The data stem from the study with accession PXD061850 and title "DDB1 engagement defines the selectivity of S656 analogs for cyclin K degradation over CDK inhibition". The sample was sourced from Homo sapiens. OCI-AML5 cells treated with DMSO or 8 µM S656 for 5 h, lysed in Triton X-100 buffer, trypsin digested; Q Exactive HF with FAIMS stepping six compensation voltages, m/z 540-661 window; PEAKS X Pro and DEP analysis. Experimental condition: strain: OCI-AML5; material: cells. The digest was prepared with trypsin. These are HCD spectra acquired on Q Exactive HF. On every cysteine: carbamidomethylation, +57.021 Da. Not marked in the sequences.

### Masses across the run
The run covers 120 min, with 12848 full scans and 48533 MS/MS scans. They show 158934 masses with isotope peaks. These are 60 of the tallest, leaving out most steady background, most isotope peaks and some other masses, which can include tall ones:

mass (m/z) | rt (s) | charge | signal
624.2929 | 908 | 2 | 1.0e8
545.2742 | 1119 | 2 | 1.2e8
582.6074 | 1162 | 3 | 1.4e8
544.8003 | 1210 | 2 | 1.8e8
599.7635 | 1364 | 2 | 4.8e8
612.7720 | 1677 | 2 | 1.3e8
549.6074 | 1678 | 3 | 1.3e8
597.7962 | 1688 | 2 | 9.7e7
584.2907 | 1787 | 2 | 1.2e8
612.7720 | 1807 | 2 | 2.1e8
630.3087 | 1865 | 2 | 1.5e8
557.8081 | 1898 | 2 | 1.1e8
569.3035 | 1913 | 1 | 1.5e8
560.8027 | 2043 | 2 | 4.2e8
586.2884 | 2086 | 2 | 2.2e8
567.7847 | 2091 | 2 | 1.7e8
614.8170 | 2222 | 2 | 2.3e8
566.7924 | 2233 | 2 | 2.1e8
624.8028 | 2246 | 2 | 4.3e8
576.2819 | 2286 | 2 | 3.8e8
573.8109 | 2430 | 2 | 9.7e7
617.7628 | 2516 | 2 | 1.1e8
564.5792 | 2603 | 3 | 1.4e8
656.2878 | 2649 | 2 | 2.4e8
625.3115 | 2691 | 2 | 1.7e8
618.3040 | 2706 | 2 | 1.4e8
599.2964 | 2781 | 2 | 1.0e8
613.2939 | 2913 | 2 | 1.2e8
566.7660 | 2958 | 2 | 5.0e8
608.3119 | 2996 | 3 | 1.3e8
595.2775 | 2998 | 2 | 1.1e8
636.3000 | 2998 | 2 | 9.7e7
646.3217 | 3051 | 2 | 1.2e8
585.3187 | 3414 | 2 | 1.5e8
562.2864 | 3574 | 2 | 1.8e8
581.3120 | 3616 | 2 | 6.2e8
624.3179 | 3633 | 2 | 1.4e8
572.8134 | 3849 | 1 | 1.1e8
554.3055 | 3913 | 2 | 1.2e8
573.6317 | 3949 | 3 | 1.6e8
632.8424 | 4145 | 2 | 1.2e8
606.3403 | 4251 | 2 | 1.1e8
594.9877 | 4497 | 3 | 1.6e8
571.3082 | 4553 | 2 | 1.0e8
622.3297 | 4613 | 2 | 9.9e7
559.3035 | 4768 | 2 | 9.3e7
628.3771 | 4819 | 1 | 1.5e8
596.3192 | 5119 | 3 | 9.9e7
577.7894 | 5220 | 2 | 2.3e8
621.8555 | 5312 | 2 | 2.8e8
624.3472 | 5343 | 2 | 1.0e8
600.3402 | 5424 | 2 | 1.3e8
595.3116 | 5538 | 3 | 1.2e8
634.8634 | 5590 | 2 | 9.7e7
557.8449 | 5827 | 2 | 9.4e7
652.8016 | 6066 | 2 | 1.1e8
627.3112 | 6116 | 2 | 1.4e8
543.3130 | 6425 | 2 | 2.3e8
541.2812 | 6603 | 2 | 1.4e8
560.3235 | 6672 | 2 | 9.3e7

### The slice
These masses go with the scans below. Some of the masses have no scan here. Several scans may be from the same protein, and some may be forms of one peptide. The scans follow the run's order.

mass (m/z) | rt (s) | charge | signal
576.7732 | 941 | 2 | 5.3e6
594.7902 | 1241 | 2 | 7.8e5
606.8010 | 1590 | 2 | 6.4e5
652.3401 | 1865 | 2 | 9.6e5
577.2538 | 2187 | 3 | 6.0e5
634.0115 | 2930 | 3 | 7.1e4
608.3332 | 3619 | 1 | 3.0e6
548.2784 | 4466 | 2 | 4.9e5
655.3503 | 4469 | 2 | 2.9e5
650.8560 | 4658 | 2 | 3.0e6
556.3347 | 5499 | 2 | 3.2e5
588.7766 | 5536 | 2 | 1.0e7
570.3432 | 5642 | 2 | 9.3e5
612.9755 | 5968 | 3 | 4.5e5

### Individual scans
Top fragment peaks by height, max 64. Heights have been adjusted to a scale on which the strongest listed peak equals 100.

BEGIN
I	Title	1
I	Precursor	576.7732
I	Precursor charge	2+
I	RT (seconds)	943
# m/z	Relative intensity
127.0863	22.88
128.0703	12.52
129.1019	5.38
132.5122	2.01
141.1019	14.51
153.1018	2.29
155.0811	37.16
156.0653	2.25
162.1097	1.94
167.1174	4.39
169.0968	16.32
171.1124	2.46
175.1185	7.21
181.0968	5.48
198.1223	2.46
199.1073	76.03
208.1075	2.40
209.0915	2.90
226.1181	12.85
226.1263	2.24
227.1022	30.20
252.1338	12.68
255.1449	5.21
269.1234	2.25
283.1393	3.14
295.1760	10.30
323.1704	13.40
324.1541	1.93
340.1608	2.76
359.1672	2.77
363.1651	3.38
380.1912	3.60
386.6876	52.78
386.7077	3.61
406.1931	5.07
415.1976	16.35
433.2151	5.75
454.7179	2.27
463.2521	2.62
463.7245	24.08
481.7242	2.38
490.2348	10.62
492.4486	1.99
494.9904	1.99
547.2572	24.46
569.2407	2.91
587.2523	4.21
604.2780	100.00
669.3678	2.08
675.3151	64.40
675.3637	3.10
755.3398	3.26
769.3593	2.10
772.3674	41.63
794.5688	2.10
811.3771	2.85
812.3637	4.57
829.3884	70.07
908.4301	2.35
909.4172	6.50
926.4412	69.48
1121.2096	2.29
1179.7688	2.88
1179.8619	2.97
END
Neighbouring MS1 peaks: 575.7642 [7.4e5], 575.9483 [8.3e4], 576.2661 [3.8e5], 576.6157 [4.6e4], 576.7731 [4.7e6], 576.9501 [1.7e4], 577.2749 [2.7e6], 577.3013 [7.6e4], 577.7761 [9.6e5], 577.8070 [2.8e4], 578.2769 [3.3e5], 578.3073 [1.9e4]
Likeliest peptide: [Delta:H(2)C(2)]-EAPGPAGGGGGGSR (good)
Explained peaks: y1+ (175.1185) | y5+ (433.2151) | y6+ (490.2348) | y7+ (547.2572) | y8+ (604.2780) | y9+ (675.3151) | y10+ (772.3674) | y10++ (386.6876) | y11+ (829.3884) | y11++ (415.1976) | y12+ (926.4412) | y12++ (463.7245) | b1+ (156.0653) | b2+ (227.1022) | b3+ (324.1541) | y4-NH3+ (359.1672) | y8-NH3+ (587.2523) | y10-NH3+ (755.3398) | y11-H2O+ (811.3771) | y11-NH3+ (812.3637) | y11-H2O++ (406.1931) | y12-H2O+ (908.4301) | y12-NH3+ (909.4172) | y12-H2O++ (454.7179) | b2-H2O+ (209.0915) | b4-H2O+ (363.1651) | a1+ (128.0703) | a2+ (199.1073) | int PG-CO (127.0863) | int AP-CO (141.1019) | int PG (155.0811) | int AP (169.0968) | int APG (226.1181) | int PGP (252.1338) | int GPAG (283.1393) | int APGP (323.1704) | int PAGGG (340.1608) | int PGPAG (380.1912)

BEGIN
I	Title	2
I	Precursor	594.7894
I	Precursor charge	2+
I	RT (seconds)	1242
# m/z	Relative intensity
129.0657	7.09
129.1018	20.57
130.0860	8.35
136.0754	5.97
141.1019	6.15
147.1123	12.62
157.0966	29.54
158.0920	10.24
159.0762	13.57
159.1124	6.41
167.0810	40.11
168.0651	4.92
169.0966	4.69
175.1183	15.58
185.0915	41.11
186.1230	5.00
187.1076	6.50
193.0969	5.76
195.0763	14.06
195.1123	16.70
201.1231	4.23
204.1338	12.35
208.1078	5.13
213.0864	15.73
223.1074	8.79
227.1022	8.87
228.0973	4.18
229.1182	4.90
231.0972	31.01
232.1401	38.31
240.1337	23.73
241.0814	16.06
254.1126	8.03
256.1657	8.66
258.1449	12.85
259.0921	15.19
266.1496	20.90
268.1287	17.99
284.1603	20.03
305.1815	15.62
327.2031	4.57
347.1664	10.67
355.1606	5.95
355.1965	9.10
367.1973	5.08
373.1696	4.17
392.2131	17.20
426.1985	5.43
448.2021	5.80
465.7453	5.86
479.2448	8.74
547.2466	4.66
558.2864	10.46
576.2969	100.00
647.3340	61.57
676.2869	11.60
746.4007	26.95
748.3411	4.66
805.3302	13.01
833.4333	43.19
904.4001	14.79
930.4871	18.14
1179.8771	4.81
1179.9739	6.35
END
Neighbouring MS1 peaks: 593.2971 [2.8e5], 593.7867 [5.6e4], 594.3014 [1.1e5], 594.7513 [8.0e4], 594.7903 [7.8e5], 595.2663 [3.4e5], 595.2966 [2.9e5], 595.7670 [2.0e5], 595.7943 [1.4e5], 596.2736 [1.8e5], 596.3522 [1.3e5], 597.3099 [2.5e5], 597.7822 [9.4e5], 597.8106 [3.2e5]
Likeliest peptide: EEPSVAPSSTGK (firm)
Explained peaks: y1+ (147.1123) | y2+ (204.1338) | y3+ (305.1815) | y4+ (392.2131) | y5+ (479.2448) | y6+ (576.2969) | y7+ (647.3340) | y8+ (746.4007) | y9+ (833.4333) | y10+ (930.4871) | y10++ (465.7453) | b2+ (259.0921) | y1-H2O+ (129.1018) | y1-NH3+ (130.0860) | y2-H2O+ (186.1230) | y2-NH3+ (187.1076) | y6-H2O+ (558.2864) | b2-H2O+ (241.0814) | a2+ (231.0972) | int AP-CO (141.1019) | int PS-CO (157.0966) | int TG (159.0762) | int PS-H2O (167.0810) | int AP (169.0966) | int PS (185.0915) | int EP (227.1022) | int SVA-H2O (240.1337) | int SVA (258.1449) | int PSV-H2O (266.1496) | int PSV (284.1603) | int PSVA (355.1965) | int PSST (373.1696)

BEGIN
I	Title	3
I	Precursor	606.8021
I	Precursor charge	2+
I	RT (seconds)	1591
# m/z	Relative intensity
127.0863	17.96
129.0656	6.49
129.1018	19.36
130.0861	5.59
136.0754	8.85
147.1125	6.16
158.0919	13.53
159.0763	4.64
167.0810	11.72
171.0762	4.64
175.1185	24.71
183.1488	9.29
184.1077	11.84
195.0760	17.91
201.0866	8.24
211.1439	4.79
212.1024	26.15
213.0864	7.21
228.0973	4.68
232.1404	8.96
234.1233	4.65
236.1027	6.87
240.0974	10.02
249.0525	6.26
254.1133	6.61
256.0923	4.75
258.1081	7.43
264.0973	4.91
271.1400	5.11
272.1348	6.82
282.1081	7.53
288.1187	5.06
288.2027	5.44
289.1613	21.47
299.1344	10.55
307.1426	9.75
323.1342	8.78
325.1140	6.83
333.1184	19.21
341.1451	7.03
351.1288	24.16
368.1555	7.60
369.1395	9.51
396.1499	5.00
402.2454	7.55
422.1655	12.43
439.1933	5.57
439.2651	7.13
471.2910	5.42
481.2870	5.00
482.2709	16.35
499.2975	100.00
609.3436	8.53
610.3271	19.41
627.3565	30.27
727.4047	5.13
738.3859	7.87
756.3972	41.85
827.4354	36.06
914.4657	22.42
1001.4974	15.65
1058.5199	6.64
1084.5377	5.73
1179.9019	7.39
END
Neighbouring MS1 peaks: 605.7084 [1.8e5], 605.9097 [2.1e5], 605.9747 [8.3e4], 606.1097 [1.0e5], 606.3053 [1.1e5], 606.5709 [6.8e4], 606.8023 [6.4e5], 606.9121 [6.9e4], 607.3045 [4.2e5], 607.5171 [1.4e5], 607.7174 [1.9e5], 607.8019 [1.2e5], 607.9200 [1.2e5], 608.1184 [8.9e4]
Likeliest peptide: [Delta:H(2)C(2)]-QGSSAEQPLGGR (good)
Explained peaks: y1+ (175.1185) | y2+ (232.1404) | y3+ (289.1613) | y4+ (402.2454) | y5+ (499.2975) | y6+ (627.3565) | y7+ (756.3972) | y8+ (827.4354) | y9+ (914.4657) | y10+ (1001.4974) | y11+ (1058.5199) | b2+ (212.1024) | b3+ (299.1344) | y1-NH3+ (158.0919) | y3-NH3+ (272.1348) | y5-NH3+ (482.2709) | y6-NH3+ (610.3271) | y7-H2O+ (738.3859) | b2-NH3+ (195.0760) | b3-NH3+ (282.1081) | b4-H2O+ (368.1555) | b4-NH3+ (369.1395) | b5-H2O+ (439.1933) | a1+ (127.0863) | a2+ (184.1077) | a3+ (271.1400) | int SA (159.0763) | int PL-CO (183.1488) | int AE (201.0866) | int PL (211.1439) | int EQ-H2O (240.0974) | int EQ (258.1081) | int SAE (288.1187)

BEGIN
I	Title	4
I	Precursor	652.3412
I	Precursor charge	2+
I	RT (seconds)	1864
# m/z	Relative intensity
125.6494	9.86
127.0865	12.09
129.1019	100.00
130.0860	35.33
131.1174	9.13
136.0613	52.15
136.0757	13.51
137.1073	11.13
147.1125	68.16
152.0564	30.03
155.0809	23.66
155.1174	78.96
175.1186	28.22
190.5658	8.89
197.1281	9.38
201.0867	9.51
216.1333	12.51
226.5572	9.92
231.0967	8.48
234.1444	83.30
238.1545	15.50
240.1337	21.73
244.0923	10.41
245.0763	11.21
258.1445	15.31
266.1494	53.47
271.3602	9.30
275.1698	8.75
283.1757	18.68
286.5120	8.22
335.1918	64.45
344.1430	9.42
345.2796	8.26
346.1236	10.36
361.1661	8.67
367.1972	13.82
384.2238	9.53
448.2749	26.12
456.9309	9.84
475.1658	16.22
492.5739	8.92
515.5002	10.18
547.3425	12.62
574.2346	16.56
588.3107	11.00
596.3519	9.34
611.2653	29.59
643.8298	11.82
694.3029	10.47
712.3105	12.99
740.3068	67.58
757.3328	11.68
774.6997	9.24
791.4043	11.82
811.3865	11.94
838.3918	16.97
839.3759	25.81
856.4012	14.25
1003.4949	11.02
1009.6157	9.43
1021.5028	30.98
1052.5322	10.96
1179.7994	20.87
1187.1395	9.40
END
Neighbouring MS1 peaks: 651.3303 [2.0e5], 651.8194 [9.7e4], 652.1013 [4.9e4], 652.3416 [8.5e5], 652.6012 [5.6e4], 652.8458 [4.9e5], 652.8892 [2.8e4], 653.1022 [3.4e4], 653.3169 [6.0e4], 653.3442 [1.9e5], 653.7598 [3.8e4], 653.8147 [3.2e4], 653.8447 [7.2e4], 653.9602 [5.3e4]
Likeliest peptide: [Delta:H(2)C(2)]-QKTEDEVLTSK (fair)
Explained peaks: y1+ (147.1125) | y2+ (234.1444) | y3+ (335.1918) | y4+ (448.2749) | y5+ (547.3425) | y7+ (791.4043) | y9+ (1021.5028) | b1+ (155.0809) | b2+ (283.1757) | b3+ (384.2238) | b6+ (757.3328) | b7+ (856.4012) | y1-H2O+ (129.1019) | y1-NH3+ (130.0860) | y2-H2O+ (216.1333) | y9-H2O+ (1003.4949) | b2-NH3+ (266.1494) | b3-NH3+ (367.1972) | b5-NH3+ (611.2653) | b6-NH3+ (740.3068) | b7-H2O+ (838.3918) | b7-NH3+ (839.3759) | b9-H2O+ (1052.5322) | a1+ (127.0865) | p-NH3++ (643.8298) | int TE (231.0967) | int ED (245.0763) | int DEV (344.1430) | int TED (346.1236) | int TEDE (475.1658)

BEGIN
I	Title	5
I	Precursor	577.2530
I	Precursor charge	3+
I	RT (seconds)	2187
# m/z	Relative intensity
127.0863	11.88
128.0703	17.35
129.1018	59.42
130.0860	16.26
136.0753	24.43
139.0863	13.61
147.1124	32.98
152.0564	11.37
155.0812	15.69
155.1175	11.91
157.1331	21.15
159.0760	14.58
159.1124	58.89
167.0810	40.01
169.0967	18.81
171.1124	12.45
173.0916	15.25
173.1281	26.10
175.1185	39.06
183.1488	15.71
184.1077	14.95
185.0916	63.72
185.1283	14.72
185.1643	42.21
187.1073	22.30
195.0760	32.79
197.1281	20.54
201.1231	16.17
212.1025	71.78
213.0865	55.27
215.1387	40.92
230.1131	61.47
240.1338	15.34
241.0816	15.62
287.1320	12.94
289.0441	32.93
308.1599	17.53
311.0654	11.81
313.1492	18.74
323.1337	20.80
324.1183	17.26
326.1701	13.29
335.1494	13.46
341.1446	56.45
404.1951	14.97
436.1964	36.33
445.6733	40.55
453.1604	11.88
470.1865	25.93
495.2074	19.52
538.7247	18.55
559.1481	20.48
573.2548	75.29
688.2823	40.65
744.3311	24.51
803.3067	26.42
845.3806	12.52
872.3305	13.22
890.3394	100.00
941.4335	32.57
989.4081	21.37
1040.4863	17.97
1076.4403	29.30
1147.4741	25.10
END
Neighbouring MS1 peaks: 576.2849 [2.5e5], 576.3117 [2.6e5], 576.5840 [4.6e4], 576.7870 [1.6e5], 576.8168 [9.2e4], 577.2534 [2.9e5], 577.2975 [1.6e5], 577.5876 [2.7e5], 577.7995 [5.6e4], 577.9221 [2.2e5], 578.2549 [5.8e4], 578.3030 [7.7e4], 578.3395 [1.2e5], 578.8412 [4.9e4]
Likeliest peptide: [Delta:H(2)C(2)]-EGQEIASVSDDHTCR (good)
Explained peaks: y1+ (175.1185) | y2+ (335.1494) | y3+ (436.1964) | y4+ (573.2548) | y4++ (287.1320) | y5+ (688.2823) | y6+ (803.3067) | y7+ (890.3394) | y7++ (445.6733) | y8+ (989.4081) | y8++ (495.2074) | y9+ (1076.4403) | y9++ (538.7247) | y10+ (1147.4741) | b2+ (213.0865) | b3+ (341.1446) | b4+ (470.1865) | y7-H2O+ (872.3305) | b2-H2O+ (195.0760) | b3-H2O+ (323.1337) | b3-NH3+ (324.1183) | b4-NH3+ (453.1604) | a1+ (128.0703) | a2+ (185.0916) | a3+ (313.1492) | int IA-CO (157.1331) | int AS (159.0760) | int SV-CO (159.1124) | int SV-H2O (169.0967) | int IA (185.1283) | int SV (187.1073)

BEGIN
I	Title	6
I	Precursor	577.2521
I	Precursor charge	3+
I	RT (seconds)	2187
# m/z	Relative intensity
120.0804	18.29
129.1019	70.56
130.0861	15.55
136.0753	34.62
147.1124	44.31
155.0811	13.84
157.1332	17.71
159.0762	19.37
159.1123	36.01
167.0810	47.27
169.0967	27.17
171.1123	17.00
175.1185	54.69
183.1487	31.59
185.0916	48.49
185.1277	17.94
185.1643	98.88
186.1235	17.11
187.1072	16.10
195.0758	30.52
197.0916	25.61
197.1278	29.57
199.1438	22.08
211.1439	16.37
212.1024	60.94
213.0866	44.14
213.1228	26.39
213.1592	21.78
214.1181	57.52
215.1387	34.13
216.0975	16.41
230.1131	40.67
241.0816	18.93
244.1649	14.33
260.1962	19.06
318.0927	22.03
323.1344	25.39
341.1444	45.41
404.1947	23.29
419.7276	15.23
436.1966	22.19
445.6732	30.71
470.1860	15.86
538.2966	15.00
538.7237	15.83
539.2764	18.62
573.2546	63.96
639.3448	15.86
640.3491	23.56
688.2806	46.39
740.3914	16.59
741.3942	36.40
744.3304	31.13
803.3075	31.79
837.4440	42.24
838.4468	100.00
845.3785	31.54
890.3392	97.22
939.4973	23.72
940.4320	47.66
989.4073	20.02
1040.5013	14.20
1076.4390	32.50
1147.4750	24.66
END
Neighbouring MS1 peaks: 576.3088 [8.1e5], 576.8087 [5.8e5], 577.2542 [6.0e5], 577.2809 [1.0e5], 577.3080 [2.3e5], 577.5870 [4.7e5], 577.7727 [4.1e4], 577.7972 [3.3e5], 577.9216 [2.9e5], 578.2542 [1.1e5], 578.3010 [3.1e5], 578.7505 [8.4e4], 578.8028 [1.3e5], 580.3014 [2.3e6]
The same precursor as scan 5 and at about the same time. The peaks in common include scan 5's y5+, y6+, y7+, y7++, y8+, y9+, y9++ and y10+.
Likeliest peptide: [Delta:H(2)C(2)]-EGQEIASVSDDHTCR (good)
Explained peaks: y1+ (175.1185) | y3+ (436.1966) | y4+ (573.2546) | y5+ (688.2806) | y6+ (803.3075) | y7+ (890.3392) | y7++ (445.6732) | y8+ (989.4073) | y9+ (1076.4390) | y9++ (538.7237) | y10+ (1147.4750) | b2+ (213.0866) | b3+ (341.1444) | b4+ (470.1860) | b2-H2O+ (195.0758) | b3-H2O+ (323.1344) | a2+ (185.0916) | int SDD (318.0927)

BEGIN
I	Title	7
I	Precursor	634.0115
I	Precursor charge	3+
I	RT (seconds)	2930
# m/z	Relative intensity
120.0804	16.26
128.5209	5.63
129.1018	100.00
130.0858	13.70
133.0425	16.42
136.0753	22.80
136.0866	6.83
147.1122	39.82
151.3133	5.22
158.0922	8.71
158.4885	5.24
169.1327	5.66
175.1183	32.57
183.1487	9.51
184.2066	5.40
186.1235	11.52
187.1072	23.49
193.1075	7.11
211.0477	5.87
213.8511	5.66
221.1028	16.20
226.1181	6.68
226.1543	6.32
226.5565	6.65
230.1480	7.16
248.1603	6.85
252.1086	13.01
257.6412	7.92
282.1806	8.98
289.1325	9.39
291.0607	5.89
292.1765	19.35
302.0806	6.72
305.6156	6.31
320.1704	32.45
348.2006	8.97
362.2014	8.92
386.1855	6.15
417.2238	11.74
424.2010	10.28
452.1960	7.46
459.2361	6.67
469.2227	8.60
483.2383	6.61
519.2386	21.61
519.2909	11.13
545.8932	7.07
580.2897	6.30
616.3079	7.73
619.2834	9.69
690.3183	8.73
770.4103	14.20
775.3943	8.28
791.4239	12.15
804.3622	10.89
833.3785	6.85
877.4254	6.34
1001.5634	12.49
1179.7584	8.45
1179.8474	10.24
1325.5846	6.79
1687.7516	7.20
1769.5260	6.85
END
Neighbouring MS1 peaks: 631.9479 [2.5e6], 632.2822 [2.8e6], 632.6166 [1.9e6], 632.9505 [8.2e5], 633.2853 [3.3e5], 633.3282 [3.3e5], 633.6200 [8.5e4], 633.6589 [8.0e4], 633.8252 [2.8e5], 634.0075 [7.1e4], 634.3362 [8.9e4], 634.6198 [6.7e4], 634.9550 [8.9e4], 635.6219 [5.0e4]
Likeliest peptide: [Delta:H(2)C(2)]-HGVPPPCKPLASASISQK (good)
Explained peaks: y1+ (147.1122) | y3+ (362.2014) | y8+ (791.4239) | y10+ (1001.5634) | b2+ (221.1028) | b3+ (320.1704) | b4+ (417.2238) | b5++ (257.6412) | b7++ (386.1855) | y1-H2O+ (129.1018) | y1-NH3+ (130.0858) | a1+ (136.0866) | a2+ (193.1075) | a3+ (292.1765) | int PLA (282.1806) | int PPPC (452.1960) | int PPCK (483.2383) | int PPPCK (580.2897) | imm. C(cam) (133.0425)

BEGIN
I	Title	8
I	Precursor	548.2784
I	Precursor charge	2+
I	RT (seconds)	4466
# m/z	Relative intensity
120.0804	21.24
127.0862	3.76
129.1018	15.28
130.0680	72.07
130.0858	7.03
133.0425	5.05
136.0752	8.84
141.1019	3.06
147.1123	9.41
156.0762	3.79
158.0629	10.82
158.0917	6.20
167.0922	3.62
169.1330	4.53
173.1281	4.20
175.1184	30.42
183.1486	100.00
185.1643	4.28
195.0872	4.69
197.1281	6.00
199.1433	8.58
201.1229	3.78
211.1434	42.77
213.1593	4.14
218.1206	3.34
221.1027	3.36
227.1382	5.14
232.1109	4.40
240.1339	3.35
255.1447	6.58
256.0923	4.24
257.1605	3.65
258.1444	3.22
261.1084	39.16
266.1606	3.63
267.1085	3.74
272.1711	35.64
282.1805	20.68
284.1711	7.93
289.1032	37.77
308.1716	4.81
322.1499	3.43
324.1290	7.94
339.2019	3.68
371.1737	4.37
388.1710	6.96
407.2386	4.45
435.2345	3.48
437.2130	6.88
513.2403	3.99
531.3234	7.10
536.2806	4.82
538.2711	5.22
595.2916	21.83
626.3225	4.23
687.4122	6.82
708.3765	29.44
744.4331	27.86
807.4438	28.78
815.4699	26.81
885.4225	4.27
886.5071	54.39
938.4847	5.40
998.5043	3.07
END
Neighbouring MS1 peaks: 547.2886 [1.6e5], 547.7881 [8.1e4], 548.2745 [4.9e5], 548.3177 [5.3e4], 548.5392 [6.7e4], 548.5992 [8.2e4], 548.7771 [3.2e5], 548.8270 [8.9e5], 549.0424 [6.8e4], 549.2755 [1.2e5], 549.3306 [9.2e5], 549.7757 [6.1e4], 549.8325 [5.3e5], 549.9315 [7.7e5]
Likeliest peptide: PLCVIGGDHK (fair)
Explained peaks: y1+ (147.1123) | y2+ (284.1711) | y5+ (513.2403) | y6+ (626.3225) | y8+ (885.4225) | y9+ (998.5043) | b2+ (211.1434) | b3+ (371.1737) | y1-H2O+ (129.1018) | y1-NH3+ (130.0858) | y2-H2O+ (266.1606) | a2+ (183.1486) | imm. C(cam) (133.0425)

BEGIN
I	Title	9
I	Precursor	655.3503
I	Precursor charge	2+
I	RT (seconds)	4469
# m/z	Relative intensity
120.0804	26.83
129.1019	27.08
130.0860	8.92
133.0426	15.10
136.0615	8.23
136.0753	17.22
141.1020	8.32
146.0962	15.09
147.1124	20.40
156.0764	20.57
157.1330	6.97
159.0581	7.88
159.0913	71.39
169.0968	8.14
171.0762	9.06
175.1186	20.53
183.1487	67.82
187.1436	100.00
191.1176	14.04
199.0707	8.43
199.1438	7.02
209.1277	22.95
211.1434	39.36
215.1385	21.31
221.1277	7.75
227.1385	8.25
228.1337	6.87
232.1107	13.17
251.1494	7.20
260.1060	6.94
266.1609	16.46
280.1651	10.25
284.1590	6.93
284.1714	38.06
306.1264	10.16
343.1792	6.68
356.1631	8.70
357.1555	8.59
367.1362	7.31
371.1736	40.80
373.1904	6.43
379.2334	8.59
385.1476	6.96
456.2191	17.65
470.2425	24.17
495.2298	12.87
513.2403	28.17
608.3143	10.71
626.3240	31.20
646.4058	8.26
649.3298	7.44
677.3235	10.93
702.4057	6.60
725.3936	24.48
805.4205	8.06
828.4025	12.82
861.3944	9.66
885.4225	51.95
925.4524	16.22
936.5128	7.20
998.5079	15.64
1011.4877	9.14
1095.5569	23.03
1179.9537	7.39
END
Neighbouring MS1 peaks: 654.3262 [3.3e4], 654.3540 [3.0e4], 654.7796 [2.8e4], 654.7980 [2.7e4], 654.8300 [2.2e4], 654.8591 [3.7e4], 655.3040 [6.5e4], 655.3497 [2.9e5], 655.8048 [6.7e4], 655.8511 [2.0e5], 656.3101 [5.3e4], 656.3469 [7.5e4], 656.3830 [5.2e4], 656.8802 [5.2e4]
Likeliest peptide: TLPLCVIGGDHK (firm)
Explained peaks: y1+ (147.1124) | y2+ (284.1714) | y4+ (456.2191) | y5+ (513.2403) | y6+ (626.3240) | y7+ (725.3936) | y8+ (885.4225) | y9+ (998.5079) | y10+ (1095.5569) | b2+ (215.1385) | y1-H2O+ (129.1019) | y1-NH3+ (130.0860) | y2-H2O+ (266.1609) | y5-H2O+ (495.2298) | y6-H2O+ (608.3143) | a2+ (187.1436) | int IGG (228.1337) | int GGDH (367.1362) | int PLC (371.1736) | int LCV (373.1904) | int PLCV (470.2425) | imm. C(cam) (133.0426)

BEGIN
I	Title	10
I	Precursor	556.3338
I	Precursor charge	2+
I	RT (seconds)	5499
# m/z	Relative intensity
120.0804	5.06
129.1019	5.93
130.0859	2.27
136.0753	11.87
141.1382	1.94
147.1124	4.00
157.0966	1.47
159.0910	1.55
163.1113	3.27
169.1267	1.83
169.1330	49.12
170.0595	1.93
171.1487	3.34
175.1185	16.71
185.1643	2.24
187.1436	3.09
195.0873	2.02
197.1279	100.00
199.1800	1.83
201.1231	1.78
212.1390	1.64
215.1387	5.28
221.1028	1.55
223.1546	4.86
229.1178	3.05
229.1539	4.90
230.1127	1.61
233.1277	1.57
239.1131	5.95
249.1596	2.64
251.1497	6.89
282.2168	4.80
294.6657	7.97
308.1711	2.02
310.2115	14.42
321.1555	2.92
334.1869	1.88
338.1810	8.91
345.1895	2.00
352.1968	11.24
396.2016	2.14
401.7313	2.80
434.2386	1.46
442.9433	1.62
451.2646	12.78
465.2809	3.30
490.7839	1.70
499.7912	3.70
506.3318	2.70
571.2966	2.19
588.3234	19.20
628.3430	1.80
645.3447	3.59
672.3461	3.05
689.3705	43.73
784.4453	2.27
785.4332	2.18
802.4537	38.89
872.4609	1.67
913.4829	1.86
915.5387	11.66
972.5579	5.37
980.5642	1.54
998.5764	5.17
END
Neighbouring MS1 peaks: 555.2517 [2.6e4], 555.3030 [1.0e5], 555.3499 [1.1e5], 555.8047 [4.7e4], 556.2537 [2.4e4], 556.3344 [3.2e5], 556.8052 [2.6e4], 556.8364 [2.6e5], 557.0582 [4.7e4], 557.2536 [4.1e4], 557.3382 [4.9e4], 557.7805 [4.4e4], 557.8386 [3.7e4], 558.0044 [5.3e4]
Likeliest peptide: [Delta:H(2)C(2)]-LGILTHLYR (fair)
Explained peaks: y1+ (175.1185) | y2+ (338.1810) | y3+ (451.2646) | y4+ (588.3234) | y4++ (294.6657) | y5+ (689.3705) | y5++ (345.1895) | y6+ (802.4537) | y6++ (401.7313) | y7+ (915.5387) | y8+ (972.5579) | b2+ (197.1279) | b3+ (310.2115) | y2-NH3+ (321.1555) | y3-NH3+ (434.2386) | y4-NH3+ (571.2966) | y5-NH3+ (672.3461) | y6-H2O+ (784.4453) | y6-NH3+ (785.4332) | b5-H2O+ (506.3318) | a2+ (169.1330) | a3+ (282.2168) | int LT-CO (187.1436) | int LT (215.1387) | int TH-H2O (221.1028) | int HL-CO (223.1546) | int TH (239.1131) | int HL (251.1497) | int LTH-H2O (334.1869) | int LTH (352.1968) | int ILTH (465.2809) | imm. Y (136.0753)

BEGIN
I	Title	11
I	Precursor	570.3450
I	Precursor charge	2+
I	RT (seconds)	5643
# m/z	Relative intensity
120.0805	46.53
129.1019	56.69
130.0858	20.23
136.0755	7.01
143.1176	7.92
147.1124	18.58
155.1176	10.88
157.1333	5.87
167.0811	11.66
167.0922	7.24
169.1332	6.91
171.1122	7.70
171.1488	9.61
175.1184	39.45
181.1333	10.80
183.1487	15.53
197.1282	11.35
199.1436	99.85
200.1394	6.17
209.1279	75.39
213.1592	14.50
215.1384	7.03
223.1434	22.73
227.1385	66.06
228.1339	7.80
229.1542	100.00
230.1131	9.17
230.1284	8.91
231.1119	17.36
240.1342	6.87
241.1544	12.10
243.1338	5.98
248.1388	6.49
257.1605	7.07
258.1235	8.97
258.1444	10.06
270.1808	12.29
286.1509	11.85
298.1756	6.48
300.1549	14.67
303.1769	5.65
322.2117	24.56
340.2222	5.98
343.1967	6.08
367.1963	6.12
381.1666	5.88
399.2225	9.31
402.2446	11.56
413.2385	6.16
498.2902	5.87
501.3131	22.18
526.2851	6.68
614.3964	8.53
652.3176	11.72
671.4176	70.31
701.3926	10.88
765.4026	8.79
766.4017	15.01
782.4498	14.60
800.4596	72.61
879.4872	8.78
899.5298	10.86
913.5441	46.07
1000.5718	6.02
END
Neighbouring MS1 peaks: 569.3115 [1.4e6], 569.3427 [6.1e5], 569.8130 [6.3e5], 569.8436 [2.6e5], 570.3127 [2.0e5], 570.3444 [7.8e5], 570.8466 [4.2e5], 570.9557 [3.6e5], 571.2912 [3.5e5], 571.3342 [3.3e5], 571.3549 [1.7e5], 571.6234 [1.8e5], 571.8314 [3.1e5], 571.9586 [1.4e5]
Likeliest peptide: [Delta:H(2)C(2)]-LSLEGIVVQR (good)
Explained peaks: y1+ (175.1184) | y2+ (303.1769) | y3+ (402.2446) | y4+ (501.3131) | y5+ (614.3964) | y6+ (671.4176) | y7+ (800.4596) | y8+ (913.5441) | y9+ (1000.5718) | b2+ (227.1385) | b3+ (340.2222) | b5+ (526.2851) | y2-NH3+ (286.1509) | y7-H2O+ (782.4498) | b2-H2O+ (209.1279) | b3-H2O+ (322.2117) | a2+ (199.1436) | a5+ (498.2902) | int GI-CO (143.1176) | int GI (171.1122) | int VQ-CO (200.1394) | int IV (213.1592) | int LE-CO (215.1384) | int VQ (228.1339) | int LE (243.1338) | int GIV (270.1808) | int LEG (300.1549) | int EGIV (399.2225) | int LEGI (413.2385)

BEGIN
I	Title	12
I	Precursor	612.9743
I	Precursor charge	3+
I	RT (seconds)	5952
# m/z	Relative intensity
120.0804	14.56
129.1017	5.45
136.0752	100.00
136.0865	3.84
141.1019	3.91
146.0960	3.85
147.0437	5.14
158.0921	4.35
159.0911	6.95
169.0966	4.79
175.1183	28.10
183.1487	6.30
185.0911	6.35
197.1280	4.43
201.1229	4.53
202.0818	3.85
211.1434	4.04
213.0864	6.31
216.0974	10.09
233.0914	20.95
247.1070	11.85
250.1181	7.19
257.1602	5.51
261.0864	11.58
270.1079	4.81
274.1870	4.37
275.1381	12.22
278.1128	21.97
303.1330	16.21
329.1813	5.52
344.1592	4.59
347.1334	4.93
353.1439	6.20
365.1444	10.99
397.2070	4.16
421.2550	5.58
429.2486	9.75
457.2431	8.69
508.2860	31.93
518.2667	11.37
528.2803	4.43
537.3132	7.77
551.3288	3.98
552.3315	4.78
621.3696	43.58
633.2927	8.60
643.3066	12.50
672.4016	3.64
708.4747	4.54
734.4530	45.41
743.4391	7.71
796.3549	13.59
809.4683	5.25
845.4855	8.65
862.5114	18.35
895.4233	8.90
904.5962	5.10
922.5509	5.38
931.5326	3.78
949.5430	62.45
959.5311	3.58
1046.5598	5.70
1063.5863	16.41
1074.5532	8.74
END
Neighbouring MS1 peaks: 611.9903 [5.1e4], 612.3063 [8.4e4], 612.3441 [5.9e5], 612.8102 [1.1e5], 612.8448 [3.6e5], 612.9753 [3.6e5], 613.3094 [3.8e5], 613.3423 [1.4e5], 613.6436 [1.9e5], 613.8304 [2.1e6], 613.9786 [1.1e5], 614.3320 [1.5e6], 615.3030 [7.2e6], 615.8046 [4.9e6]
Likeliest peptide: [Delta:H(2)C(2)]-YGPIADVSIVYDQQSR (good)
Explained peaks: y1+ (175.1183) | y4+ (518.2667) | y5+ (633.2927) | y6+ (796.3549) | y7+ (895.4233) | b2+ (247.1070) | b3+ (344.1592) | b4+ (457.2431) | b5+ (528.2803) | b6+ (643.3066) | y1-NH3+ (158.0921) | a4+ (429.2486) | int PIAD (397.2070) | imm. Y (136.0752)

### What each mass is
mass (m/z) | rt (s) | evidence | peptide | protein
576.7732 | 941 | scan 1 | [Delta:H(2)C(2)]-EAPGPAGGGGGGSR | TRIR
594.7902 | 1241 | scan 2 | EEPSVAPSSTGK | NDUFAF2
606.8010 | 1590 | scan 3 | [Delta:H(2)C(2)]-QGSSAEQPLGGR | TNS3
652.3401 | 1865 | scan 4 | [Delta:H(2)C(2)]-QKTEDEVLTSK (uncertain) | TRIR, if the peptide is right
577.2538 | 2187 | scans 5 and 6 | [Delta:H(2)C(2)]-EGQEIASVSDDHTCR | NUP37
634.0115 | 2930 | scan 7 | [Delta:H(2)C(2)]-HGVPPPCKPLASASISQK | PTPN23
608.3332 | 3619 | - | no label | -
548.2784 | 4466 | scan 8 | PLCVIGGDHK (uncertain) | NUP37, if the peptide is right
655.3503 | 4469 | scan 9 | TLPLCVIGGDHK | NUP37
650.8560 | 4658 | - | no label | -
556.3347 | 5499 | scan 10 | [Delta:H(2)C(2)]-LGILTHLYR (uncertain) | NAGK, if the peptide is right
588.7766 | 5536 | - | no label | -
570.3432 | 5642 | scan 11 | [Delta:H(2)C(2)]-LSLEGIVVQR | GTF2F2
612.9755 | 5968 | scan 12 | [Delta:H(2)C(2)]-YGPIADVSIVYDQQSR | TRA2B

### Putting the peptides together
- Scans 5, 6 and 9: 2 peptides of Nucleoporin Nup37 (NUP37, Q8NFH4). These scans cover residues 136-150 and 307-318 of its 326 residues. Scan 8 may belong here too.